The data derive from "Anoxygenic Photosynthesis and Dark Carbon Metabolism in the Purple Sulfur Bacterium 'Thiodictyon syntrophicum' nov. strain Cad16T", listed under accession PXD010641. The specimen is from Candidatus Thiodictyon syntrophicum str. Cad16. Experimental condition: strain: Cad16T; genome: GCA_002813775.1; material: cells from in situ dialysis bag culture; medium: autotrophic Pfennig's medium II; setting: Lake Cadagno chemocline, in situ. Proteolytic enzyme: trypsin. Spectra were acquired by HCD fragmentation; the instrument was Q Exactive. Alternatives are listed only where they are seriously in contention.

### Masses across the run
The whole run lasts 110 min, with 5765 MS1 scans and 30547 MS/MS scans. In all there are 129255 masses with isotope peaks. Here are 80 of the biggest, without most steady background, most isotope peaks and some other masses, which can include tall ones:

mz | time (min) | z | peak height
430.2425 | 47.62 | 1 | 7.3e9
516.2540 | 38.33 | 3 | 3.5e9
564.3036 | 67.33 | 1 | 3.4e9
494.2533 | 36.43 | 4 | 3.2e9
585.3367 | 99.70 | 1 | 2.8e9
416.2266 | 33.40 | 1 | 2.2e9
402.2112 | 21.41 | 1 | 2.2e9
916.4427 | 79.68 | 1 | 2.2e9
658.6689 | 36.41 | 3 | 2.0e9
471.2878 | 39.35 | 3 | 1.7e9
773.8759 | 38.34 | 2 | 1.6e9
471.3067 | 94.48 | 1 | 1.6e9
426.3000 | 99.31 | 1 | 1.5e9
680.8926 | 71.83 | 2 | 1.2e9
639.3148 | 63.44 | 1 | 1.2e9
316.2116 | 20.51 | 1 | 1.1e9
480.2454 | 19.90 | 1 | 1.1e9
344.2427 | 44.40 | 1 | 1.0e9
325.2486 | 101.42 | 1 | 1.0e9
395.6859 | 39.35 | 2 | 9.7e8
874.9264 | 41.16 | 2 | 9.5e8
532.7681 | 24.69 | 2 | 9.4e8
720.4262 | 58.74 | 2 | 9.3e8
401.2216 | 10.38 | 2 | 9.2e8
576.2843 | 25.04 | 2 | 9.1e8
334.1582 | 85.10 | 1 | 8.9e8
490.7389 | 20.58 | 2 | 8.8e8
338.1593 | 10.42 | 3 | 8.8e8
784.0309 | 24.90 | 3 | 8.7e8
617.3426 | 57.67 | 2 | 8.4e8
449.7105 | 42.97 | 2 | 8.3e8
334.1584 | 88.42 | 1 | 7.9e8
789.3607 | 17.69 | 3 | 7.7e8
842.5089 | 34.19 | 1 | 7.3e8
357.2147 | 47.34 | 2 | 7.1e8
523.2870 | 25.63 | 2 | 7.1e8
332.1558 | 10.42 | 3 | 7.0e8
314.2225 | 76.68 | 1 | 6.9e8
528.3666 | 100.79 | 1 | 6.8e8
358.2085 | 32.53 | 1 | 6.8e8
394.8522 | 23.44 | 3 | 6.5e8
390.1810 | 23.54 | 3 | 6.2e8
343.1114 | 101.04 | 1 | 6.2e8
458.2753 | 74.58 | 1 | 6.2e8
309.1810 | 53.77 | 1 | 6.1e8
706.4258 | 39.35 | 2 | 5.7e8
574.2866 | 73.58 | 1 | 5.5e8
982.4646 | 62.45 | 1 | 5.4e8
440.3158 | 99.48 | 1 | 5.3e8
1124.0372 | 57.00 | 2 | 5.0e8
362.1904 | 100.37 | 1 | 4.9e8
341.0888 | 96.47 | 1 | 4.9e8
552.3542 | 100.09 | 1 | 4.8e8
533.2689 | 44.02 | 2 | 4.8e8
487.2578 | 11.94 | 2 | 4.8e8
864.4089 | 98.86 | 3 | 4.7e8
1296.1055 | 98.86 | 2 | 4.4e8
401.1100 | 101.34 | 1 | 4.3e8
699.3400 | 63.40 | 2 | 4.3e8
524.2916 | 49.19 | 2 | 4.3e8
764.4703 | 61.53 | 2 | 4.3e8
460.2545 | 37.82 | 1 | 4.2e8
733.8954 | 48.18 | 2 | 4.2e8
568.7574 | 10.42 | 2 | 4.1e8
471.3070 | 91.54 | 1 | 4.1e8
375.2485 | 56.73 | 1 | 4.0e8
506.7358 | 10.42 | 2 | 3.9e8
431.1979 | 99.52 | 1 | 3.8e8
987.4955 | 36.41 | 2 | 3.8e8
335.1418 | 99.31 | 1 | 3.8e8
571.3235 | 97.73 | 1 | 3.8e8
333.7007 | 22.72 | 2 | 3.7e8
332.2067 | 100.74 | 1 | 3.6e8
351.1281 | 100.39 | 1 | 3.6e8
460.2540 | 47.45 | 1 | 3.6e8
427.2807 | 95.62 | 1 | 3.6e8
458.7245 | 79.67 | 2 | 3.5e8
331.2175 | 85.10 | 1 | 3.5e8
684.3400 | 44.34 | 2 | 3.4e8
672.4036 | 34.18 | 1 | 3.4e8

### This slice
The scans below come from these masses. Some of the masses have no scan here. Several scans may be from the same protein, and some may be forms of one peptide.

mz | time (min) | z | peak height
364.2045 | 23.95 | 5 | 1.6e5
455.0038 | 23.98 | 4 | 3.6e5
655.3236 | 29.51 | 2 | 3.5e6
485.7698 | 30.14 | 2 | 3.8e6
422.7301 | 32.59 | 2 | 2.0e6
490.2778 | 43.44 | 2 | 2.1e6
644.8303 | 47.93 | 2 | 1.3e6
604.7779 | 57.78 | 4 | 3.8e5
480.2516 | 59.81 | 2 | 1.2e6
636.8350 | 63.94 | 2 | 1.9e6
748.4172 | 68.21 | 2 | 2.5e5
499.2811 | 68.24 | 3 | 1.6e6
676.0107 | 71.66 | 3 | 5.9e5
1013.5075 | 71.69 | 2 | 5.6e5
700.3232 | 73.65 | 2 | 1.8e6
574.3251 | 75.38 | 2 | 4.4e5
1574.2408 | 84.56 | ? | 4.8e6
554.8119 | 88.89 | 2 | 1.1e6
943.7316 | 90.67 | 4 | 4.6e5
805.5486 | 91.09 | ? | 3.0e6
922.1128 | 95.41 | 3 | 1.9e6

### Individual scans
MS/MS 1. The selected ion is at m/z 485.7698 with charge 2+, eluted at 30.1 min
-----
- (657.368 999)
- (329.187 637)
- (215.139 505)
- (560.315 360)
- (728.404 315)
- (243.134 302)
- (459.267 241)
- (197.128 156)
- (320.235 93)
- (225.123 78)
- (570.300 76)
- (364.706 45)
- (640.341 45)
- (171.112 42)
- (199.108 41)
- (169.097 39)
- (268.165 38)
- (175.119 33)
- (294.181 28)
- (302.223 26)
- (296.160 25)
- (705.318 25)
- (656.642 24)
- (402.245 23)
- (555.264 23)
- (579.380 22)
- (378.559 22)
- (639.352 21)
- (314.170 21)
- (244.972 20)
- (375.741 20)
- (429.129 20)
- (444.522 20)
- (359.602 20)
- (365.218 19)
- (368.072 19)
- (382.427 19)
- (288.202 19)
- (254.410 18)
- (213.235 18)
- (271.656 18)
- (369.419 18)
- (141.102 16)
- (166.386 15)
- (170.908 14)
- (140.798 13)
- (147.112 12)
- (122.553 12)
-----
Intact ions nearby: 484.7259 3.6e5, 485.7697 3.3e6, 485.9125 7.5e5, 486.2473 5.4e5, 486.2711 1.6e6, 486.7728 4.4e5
Plausible peptides: {"ELAPTGNLR": "secure"}
Protein: Probable phosphoketolase (THSYN_21240, A0A2K8UCC7, Candidatus Thiodictyon)
Fragment ions: 175.119 y1, 288.202 y2, 402.245 y3, 459.267 y4, 560.315 y5, 657.368 y6, 329.187 y6 2+, 728.404 y7, 364.706 y7 2+, 243.134 b2, 314.170 b3, 271.656 y5-H2O 2+, 639.352 y6-H2O, 640.341 y6-NH3, 225.123 b2-H2O, 296.160 b3-H2O, 215.139 a2, 141.102 internal-AP-CO, 169.097 internal-AP, 171.112 internal-PT-CO, 199.108 internal-PT

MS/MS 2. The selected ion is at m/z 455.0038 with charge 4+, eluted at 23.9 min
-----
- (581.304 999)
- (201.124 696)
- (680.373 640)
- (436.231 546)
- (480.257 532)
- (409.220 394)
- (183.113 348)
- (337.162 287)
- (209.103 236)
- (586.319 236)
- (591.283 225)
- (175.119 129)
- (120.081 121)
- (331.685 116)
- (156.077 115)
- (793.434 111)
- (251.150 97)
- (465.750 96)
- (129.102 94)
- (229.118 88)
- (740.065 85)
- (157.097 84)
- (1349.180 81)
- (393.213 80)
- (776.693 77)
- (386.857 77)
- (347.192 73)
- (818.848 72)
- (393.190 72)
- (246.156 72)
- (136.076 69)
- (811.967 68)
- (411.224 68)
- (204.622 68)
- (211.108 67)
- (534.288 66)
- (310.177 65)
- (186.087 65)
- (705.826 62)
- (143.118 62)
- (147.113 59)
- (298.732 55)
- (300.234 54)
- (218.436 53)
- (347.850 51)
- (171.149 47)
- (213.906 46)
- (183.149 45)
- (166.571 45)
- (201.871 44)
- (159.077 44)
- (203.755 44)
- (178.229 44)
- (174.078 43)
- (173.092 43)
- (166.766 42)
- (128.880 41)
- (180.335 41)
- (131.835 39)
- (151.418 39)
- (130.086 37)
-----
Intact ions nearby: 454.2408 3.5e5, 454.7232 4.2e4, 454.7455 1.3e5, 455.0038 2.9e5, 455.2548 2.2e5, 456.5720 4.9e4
Plausible peptides: {"AHQVPLAGLHNNPAHLK": "probable"}
Protein: Probable phosphoketolase (THSYN_21240, A0A2K8UCC7, Candidatus Thiodictyon)
Fragment ions: 147.113 y1, 793.434 y7, 465.750 y8 2+, 586.319 y11 2+, 209.103 b2, 337.162 b3, 436.231 b4, 129.102 y1-H2O, 130.086 y1-NH3, 331.685 y6-NH3 2+
Apparently also in the isolation window: EVVTAYAR (2+, m/z 454.75): 175.119 y1, 229.118 b2, 246.156 y2, 409.220 y3, 480.257 y4, 581.304 y5, 680.373 y6

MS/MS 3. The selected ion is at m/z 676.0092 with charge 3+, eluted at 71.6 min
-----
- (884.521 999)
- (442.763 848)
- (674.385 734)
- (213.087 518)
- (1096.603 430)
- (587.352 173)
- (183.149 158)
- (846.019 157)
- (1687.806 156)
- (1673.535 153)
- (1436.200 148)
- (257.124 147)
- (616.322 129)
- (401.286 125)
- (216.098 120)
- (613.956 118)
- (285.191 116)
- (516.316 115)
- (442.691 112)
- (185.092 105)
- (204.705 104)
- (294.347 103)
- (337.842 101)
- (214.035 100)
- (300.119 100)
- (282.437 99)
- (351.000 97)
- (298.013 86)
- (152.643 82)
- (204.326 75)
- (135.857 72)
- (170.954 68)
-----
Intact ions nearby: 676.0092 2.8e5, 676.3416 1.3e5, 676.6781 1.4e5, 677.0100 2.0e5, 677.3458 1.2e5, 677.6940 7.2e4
Plausible peptides: {"TAQQPDSTTPDPLSADLLR": "probable"}
Protein: Probable phosphoketolase (THSYN_21240, A0A2K8UCC7, Candidatus Thiodictyon)
Fragment ions: 401.286 y3, 516.316 y4, 587.352 y5, 674.385 y6, 884.521 y8, 442.763 y8 2+, 1096.603 y10, 185.092 internal-PD-CO, 213.087 internal-PD, 257.124 internal-QQ, 300.119 internal-PDS

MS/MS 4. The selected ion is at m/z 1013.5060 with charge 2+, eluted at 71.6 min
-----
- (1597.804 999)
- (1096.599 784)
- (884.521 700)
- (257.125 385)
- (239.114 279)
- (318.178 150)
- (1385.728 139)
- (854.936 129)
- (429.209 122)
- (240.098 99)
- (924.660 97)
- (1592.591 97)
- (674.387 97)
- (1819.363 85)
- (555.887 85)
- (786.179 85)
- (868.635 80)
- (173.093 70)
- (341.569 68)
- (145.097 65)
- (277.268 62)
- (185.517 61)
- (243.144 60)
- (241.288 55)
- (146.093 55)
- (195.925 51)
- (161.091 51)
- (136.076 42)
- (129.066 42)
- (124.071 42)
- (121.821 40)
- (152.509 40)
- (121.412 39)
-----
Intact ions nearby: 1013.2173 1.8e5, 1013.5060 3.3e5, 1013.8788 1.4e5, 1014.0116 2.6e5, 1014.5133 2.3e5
Same neutral mass as scan 3, at another charge and at about the same time. The peaks in common include scan 3's y6, y8 and y10.
Plausible peptides: {"TAQQPDSTTPDPLSADLLR": "probable"}
Protein: Probable phosphoketolase (THSYN_21240, A0A2K8UCC7, Candidatus Thiodictyon)
Fragment ions: 674.387 y6, 884.521 y8, 1096.599 y10, 1385.728 y13, 1597.804 y15, 173.093 b2, 429.209 b4, 145.097 a2, 257.125 internal-QQ

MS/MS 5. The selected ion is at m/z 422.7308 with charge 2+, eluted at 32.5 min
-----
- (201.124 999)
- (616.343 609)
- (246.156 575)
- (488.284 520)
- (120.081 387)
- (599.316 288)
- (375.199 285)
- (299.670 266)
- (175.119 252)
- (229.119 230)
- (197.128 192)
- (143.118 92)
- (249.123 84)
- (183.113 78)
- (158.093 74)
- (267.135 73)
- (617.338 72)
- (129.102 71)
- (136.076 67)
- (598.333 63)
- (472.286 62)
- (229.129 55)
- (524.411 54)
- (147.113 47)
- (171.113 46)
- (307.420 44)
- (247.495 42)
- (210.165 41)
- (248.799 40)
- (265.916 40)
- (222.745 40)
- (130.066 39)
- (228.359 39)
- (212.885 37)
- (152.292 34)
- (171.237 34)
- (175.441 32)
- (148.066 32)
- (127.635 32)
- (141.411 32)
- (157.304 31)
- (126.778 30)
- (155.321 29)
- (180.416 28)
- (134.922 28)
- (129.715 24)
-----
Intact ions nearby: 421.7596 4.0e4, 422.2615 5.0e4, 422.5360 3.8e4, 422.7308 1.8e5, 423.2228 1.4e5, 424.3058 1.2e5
Plausible peptides: {"DLQIEAR": "secure"}
Protein: Probable phosphoketolase (THSYN_21240, A0A2K8UCC7, Candidatus Thiodictyon)
Fragment ions: 175.119 y1, 246.156 y2, 375.199 y3, 488.284 y4, 616.343 y5, 229.119 b2, 158.093 y1-NH3, 229.129 y2-NH3, 598.333 y5-H2O, 599.316 y5-NH3, 299.670 y5-H2O 2+, 201.124 a2

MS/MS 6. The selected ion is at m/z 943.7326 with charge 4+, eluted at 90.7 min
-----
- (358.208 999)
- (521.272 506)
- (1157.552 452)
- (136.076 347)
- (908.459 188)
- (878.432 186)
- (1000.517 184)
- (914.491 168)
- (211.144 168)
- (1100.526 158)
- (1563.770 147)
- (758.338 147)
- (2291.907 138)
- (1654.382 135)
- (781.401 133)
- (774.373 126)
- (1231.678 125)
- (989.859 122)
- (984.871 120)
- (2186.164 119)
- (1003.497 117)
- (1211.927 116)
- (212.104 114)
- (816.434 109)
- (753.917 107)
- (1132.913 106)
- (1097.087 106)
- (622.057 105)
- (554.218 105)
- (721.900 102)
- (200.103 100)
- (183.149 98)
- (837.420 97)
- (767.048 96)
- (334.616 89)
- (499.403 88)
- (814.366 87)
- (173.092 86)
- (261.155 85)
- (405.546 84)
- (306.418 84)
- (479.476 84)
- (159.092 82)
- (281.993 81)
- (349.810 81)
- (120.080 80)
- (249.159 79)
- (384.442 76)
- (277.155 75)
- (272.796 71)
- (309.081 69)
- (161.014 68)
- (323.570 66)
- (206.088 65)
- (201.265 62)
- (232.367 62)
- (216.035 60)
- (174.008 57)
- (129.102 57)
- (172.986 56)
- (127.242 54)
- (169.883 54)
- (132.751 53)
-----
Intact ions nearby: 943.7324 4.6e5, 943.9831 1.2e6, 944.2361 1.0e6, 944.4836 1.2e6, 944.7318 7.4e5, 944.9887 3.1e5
Plausible peptides: {"AQNQEAIFLAGPGHGAPGVLAPIYLEGTYSEVYPNK": "uncertain"}
Protein: Probable phosphoketolase (THSYN_21240, A0A2K8UCC7, Candidatus Thiodictyon), if the peptide is right
Fragment ions: 261.155 y2, 358.208 y3, 521.272 y4, 1100.526 y9, 1157.552 y10, 200.103 b2, 908.459 b19 2+, 1000.517 b21 2+, 129.102 y1-H2O, 878.432 y15-NH3 2+, 554.218 b5-NH3, 183.149 internal-PI-CO, 211.144 internal-PI, 212.104 internal-PN, 249.159 internal-IY-CO, 277.155 internal-IY, 120.080 imm F, 136.076 imm Y

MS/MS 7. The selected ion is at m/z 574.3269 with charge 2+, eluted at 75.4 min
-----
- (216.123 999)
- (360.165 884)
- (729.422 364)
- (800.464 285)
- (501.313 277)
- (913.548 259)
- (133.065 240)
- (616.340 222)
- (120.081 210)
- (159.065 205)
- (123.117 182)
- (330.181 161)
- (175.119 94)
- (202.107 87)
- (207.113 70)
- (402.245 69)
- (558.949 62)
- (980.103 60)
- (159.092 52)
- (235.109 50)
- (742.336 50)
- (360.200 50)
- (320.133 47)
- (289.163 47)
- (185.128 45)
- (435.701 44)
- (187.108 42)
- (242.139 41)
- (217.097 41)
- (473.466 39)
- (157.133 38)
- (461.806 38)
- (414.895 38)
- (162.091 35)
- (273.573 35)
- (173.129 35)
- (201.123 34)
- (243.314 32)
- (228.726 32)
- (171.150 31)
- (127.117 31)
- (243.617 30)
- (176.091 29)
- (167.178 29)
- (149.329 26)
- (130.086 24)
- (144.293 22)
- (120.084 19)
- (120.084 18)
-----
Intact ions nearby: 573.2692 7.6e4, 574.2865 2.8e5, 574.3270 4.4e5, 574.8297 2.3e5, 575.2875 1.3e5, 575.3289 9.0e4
Plausible peptides: {"FSLAIDVINR": "secure"}
Protein: Probable phosphoketolase (THSYN_21240, A0A2K8UCC7, Candidatus Thiodictyon)
Fragment ions: 175.119 y1, 289.163 y2, 402.245 y3, 501.313 y4, 616.340 y5, 729.422 y6, 800.464 y7, 913.548 y8, 235.109 b2, 217.097 b2-H2O, 330.181 b3-H2O, 207.113 a2, 120.081 imm F

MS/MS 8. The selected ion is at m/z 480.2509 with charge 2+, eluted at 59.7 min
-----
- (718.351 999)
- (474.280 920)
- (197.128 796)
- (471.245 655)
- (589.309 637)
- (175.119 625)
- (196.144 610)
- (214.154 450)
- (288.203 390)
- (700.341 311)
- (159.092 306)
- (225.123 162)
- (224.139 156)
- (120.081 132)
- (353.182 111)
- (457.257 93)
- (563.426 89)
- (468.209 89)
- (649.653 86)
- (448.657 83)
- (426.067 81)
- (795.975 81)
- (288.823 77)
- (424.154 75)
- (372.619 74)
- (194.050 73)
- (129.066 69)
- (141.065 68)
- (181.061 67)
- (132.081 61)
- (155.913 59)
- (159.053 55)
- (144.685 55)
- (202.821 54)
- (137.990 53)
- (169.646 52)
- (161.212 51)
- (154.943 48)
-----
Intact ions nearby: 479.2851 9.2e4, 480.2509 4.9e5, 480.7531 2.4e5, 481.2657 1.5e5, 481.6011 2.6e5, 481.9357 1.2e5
Plausible peptides: {"QLEDWLR": "secure"}
Protein: Probable phosphoketolase (THSYN_21240, A0A2K8UCC7, Candidatus Thiodictyon)
Fragment ions: 175.119 y1, 288.203 y2, 474.280 y3, 589.309 y4, 718.351 y5, 457.257 y3-NH3, 700.341 y5-H2O, 224.139 b2-H2O, 225.123 b2-NH3, 353.182 b3-H2O, 468.209 b4-H2O, 214.154 a2, 471.245 precursor-H2O 2+, 159.092 imm W

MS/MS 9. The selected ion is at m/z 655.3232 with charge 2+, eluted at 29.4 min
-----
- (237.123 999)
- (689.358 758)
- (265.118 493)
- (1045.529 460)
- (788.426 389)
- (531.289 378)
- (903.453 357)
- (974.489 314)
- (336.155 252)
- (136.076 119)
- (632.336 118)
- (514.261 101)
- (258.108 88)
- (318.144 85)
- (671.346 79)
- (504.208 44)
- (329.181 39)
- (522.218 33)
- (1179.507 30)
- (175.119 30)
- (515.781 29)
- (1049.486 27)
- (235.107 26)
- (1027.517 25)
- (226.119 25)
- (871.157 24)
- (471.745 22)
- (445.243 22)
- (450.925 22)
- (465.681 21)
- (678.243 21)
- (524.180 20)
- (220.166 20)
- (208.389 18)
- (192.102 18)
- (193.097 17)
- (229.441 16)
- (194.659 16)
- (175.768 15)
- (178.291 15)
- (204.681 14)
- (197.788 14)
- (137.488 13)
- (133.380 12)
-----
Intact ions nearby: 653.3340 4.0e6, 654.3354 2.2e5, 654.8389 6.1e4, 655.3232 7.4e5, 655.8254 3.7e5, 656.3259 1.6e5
Plausible peptides: {"TYAADVGTPGTTR": "secure"}
Protein: Probable phosphoketolase (THSYN_21240, A0A2K8UCC7, Candidatus Thiodictyon)
Fragment ions: 175.119 y1, 531.289 y5, 632.336 y6, 689.358 y7, 788.426 y8, 903.453 y9, 974.489 y10, 1045.529 y11, 265.118 b2, 336.155 b3, 522.218 b5, 514.261 y5-NH3, 671.346 y7-H2O, 1027.517 y11-H2O, 318.144 b3-H2O, 504.208 b5-H2O, 237.123 a2, 235.107 internal-YA, 258.108 internal-AAD, 136.076 imm Y

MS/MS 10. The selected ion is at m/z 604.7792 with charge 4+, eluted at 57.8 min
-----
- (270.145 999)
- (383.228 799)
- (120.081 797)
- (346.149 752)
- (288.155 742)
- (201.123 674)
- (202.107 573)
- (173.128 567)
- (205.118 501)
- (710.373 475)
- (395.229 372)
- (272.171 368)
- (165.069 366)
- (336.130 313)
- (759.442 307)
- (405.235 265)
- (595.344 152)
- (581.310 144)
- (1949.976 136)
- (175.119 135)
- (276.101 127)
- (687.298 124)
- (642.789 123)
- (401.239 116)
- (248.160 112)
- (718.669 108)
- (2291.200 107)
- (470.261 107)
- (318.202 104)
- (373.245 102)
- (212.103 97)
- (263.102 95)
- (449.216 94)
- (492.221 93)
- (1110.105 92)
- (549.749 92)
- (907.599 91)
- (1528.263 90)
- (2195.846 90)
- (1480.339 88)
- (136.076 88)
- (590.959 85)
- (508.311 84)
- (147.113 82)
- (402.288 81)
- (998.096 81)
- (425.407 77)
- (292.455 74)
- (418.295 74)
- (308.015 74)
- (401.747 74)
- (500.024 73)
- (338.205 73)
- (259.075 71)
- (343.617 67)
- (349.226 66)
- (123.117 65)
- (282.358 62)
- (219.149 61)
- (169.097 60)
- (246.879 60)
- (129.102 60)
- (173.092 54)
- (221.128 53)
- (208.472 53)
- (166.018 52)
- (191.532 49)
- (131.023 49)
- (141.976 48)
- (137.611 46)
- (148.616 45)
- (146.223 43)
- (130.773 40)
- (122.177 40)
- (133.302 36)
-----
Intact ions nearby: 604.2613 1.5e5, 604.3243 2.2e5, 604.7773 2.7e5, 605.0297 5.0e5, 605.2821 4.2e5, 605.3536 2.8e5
Plausible peptides: {"M(+15.99)QPAGEHPHGLSDADFDSIFTK": "probable"}
Protein: Probable phosphoketolase (THSYN_21240, A0A2K8UCC7, Candidatus Thiodictyon)
Fragment ions: 147.113 y1, 248.160 y2, 395.229 y3, 508.311 y4, 595.344 y5, 710.373 y6, 276.101 b2, 687.298 b13 2+, 129.102 y1-H2O, 212.103 b2-CH4SO, 259.075 b2-NH3, 120.081 imm F

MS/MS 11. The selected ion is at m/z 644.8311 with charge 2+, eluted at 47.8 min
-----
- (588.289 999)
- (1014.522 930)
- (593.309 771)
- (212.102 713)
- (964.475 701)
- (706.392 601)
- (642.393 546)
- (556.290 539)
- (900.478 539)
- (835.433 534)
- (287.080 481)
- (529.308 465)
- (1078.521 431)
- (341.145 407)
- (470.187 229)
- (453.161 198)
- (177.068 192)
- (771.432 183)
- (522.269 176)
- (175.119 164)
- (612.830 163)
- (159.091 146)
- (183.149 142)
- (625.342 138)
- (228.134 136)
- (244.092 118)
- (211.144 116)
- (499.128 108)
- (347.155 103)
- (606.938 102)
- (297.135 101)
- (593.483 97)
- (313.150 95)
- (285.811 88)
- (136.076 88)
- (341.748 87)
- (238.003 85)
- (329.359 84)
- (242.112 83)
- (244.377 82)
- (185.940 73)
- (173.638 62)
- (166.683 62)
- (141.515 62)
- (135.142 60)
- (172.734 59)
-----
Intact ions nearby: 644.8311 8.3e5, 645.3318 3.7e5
Plausible peptides: {"IPNEELASLM(+15.99)R": "secure"}
Protein: Probable phosphoketolase (THSYN_21240, A0A2K8UCC7, Candidatus Thiodictyon)
Fragment ions: 175.119 y1, 522.269 y4, 593.309 y5, 706.392 y6, 835.433 y7, 964.475 y8, 1078.521 y9, 588.289 y10 2+, 211.144 b2, 529.308 y5-CH4SO, 642.393 y6-CH4SO, 771.432 y7-CH4SO, 900.478 y8-CH4SO, 1014.522 y9-CH4SO, 556.290 y10-CH4SO 2+, 183.149 a2, 612.830 precursor-CH4SO 2+, 341.145 internal-PNE, 470.187 internal-PNEE

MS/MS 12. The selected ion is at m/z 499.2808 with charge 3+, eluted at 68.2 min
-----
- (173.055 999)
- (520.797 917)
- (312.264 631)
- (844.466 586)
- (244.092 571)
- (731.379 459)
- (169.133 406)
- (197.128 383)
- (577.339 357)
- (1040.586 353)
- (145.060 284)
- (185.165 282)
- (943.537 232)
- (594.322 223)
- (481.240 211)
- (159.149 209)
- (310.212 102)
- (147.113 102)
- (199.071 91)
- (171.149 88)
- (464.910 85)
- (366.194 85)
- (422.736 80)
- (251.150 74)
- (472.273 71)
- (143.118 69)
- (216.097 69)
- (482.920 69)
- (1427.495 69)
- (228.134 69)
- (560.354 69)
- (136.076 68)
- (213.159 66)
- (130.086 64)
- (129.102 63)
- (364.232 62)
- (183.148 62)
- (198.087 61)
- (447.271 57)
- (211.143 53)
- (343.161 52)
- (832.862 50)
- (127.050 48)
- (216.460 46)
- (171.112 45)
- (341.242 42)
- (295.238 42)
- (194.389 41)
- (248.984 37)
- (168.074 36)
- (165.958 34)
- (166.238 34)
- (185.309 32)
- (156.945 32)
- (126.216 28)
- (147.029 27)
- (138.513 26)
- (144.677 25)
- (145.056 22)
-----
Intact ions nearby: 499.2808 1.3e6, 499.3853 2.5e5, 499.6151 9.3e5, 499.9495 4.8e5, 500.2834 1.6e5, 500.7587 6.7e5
Plausible peptides: {"DGAVLPVLHLNGYK": "secure"}
Protein: Probable phosphoketolase (THSYN_21240, A0A2K8UCC7, Candidatus Thiodictyon)
Fragment ions: 147.113 y1, 481.240 y4, 594.322 y5, 731.379 y6, 366.194 y6 2+, 844.466 y7, 422.736 y7 2+, 943.537 y8, 472.273 y8 2+, 1040.586 y9, 520.797 y9 2+, 577.339 y10 2+, 173.055 b2, 244.092 b3, 343.161 b4, 129.102 y1-H2O, 130.086 y1-NH3, 145.060 a2, 216.097 a3, 143.118 internal-AV-CO, 169.133 internal-PV-CO, 171.112 internal-AV, 183.148 internal-LP-CO, 185.165 internal-VL-CO, 197.128 internal-PV, 211.143 internal-LP, 213.159 internal-VL, 228.134 internal-LN, 251.150 internal-LH, 310.212 internal-VLP, 364.232 internal-LHL, 447.271 internal-PVLH, 560.354 internal-PVLHL, 136.076 imm Y

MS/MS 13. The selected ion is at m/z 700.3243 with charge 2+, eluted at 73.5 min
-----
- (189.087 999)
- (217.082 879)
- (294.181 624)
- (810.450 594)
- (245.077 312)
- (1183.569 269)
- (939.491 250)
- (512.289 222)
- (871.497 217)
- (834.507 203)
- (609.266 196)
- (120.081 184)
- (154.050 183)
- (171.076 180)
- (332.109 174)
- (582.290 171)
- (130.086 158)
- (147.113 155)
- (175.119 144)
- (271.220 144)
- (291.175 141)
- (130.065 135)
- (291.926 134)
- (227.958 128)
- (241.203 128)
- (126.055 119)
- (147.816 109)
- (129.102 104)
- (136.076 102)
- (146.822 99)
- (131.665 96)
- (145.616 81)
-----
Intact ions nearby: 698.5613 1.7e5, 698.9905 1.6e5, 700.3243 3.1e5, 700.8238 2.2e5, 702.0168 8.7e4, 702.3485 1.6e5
Plausible peptides: {"SEDEEGLQAFFK": "secure"}
Protein: Probable phosphoketolase (THSYN_21240, A0A2K8UCC7, Candidatus Thiodictyon)
Fragment ions: 147.113 y1, 294.181 y2, 512.289 y4, 810.450 y7, 939.491 y8, 1183.569 y10, 217.082 b2, 332.109 b3, 129.102 y1-H2O, 130.086 y1-NH3, 189.087 a2, 245.077 internal-ED, 120.081 imm F

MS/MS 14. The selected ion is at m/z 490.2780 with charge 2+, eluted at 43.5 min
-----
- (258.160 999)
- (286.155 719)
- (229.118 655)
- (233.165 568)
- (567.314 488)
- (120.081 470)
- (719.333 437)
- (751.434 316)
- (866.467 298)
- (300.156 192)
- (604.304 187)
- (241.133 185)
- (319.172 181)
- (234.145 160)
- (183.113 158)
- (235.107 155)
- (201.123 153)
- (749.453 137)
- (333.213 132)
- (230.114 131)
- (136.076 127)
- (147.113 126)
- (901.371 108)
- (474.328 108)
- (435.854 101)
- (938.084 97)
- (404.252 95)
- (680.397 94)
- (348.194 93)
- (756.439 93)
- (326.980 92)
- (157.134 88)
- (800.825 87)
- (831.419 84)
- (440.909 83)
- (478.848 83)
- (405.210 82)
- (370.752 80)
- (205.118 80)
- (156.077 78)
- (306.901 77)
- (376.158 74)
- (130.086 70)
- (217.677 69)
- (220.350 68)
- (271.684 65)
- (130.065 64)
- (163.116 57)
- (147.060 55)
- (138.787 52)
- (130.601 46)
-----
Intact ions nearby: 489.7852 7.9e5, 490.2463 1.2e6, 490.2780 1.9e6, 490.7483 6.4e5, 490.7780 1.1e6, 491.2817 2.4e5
Plausible peptides: {"LDAIYAVSK": "secure"}
Protein: Probable phosphoketolase (THSYN_21240, A0A2K8UCC7, Candidatus Thiodictyon)
Fragment ions: 147.113 y1, 234.145 y2, 333.213 y3, 404.252 y4, 567.314 y5, 680.397 y6, 751.434 y7, 866.467 y8, 229.118 b2, 300.156 b3, 130.086 y1-NH3, 201.123 a2, 348.194 internal-AIY, 136.076 imm Y

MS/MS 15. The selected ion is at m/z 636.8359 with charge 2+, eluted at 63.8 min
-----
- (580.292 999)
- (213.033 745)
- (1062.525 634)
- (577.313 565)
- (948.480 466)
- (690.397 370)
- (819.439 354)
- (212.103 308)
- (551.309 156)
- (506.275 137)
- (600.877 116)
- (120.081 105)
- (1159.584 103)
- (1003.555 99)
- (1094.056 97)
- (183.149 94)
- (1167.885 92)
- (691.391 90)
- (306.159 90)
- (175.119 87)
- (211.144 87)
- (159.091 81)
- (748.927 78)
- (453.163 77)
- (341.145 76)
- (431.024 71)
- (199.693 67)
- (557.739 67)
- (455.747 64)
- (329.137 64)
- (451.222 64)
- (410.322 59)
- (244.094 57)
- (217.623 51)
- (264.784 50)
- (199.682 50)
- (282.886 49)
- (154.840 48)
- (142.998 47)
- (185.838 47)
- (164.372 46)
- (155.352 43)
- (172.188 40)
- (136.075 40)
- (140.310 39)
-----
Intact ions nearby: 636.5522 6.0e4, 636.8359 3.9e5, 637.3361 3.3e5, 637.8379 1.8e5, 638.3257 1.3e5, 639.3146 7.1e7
Compared with scan 11, this peptide measures about 15.99 Da lighter. Shared peaks include that scan's b2 and y1. Shifted by that mass: that scan's y4 to 506.275, y5 to 577.313, y6 to 690.397, y7 to 819.439, y8 to 948.480.
Plausible peptides: {"IPNEELASLMR": "secure"}
Protein: Probable phosphoketolase (THSYN_21240, A0A2K8UCC7, Candidatus Thiodictyon)
Fragment ions: 175.119 y1, 306.159 y2, 506.275 y4, 577.313 y5, 690.397 y6, 819.439 y7, 948.480 y8, 1062.525 y9, 1159.584 y10, 580.292 y10 2+, 211.144 b2, 183.149 a2, 212.103 internal-PN, 244.094 internal-NE, 341.145 internal-PNE

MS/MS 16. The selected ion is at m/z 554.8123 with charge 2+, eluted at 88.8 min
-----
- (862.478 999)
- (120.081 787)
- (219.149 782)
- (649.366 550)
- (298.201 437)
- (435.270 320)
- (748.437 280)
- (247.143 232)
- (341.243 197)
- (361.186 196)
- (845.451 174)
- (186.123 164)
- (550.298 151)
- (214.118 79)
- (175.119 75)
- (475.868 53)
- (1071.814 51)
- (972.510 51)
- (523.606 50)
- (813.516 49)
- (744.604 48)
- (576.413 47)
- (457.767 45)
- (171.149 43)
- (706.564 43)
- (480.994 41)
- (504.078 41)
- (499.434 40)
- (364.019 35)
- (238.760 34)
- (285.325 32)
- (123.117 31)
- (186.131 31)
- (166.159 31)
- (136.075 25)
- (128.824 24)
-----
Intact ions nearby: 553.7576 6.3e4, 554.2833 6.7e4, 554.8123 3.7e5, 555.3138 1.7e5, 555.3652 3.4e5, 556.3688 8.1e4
Plausible peptides: {"FVNVVDLFR": "secure"}
Protein: Probable phosphoketolase (THSYN_21240, A0A2K8UCC7, Candidatus Thiodictyon)
Fragment ions: 175.119 y1, 435.270 y3, 550.298 y4, 649.366 y5, 748.437 y6, 862.478 y7, 247.143 b2, 361.186 b3, 845.451 y7-NH3, 219.149 a2, 186.123 internal-VN-CO, 214.118 internal-VN, 120.081 imm F

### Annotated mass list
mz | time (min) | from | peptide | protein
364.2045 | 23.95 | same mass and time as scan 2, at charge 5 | AHQVPLAGLHNNPAHLK | Probable phosphoketolase (A0A2K8UCC7)
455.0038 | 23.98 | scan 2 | AHQVPLAGLHNNPAHLK | Probable phosphoketolase (A0A2K8UCC7)
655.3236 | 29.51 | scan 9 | TYAADVGTPGTTR | Probable phosphoketolase (A0A2K8UCC7)
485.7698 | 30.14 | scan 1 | ELAPTGNLR | Probable phosphoketolase (A0A2K8UCC7)
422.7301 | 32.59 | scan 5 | DLQIEAR | Probable phosphoketolase (A0A2K8UCC7)
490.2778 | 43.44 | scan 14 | LDAIYAVSK | Probable phosphoketolase (A0A2K8UCC7)
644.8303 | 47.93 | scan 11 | IPNEELASLM(+15.99)R | Probable phosphoketolase (A0A2K8UCC7)
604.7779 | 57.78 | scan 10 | M(+15.99)QPAGEHPHGLSDADFDSIFTK | Probable phosphoketolase (A0A2K8UCC7)
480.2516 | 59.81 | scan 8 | QLEDWLR | Probable phosphoketolase (A0A2K8UCC7)
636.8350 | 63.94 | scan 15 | IPNEELASLMR | Probable phosphoketolase (A0A2K8UCC7)
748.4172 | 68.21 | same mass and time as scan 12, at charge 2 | DGAVLPVLHLNGYK | Probable phosphoketolase (A0A2K8UCC7)
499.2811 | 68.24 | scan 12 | DGAVLPVLHLNGYK | Probable phosphoketolase (A0A2K8UCC7)
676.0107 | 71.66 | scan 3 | TAQQPDSTTPDPLSADLLR | Probable phosphoketolase (A0A2K8UCC7)
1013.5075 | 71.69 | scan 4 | TAQQPDSTTPDPLSADLLR | Probable phosphoketolase (A0A2K8UCC7)
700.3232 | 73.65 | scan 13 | SEDEEGLQAFFK | Probable phosphoketolase (A0A2K8UCC7)
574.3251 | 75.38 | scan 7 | FSLAIDVINR | Probable phosphoketolase (A0A2K8UCC7)
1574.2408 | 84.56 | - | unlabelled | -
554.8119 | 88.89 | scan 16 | FVNVVDLFR | Probable phosphoketolase (A0A2K8UCC7)
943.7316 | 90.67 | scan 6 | AQNQEAIFLAGPGHGAPGVLAPIYLEGTYSEVYPNK (uncertain) | Probable phosphoketolase (A0A2K8UCC7), if the peptide is right
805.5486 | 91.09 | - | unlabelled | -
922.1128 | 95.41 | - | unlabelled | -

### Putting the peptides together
- Scans 1, 2, 3, 4, 5, 7, 8, 9, 10, 11, 12, 13, 14, 15 and 16: 13 peptides of Probable phosphoketolase (THSYN_21240, A0A2K8UCC7, Candidatus Thiodictyon). These scans cover residues 2-20, 117-128, 202-215, 225-235, 313-336, 356-364, 387-399, 434-442, 660-690, 744-753 and 770-776 of its 796 residues. Scan 6 may belong here too.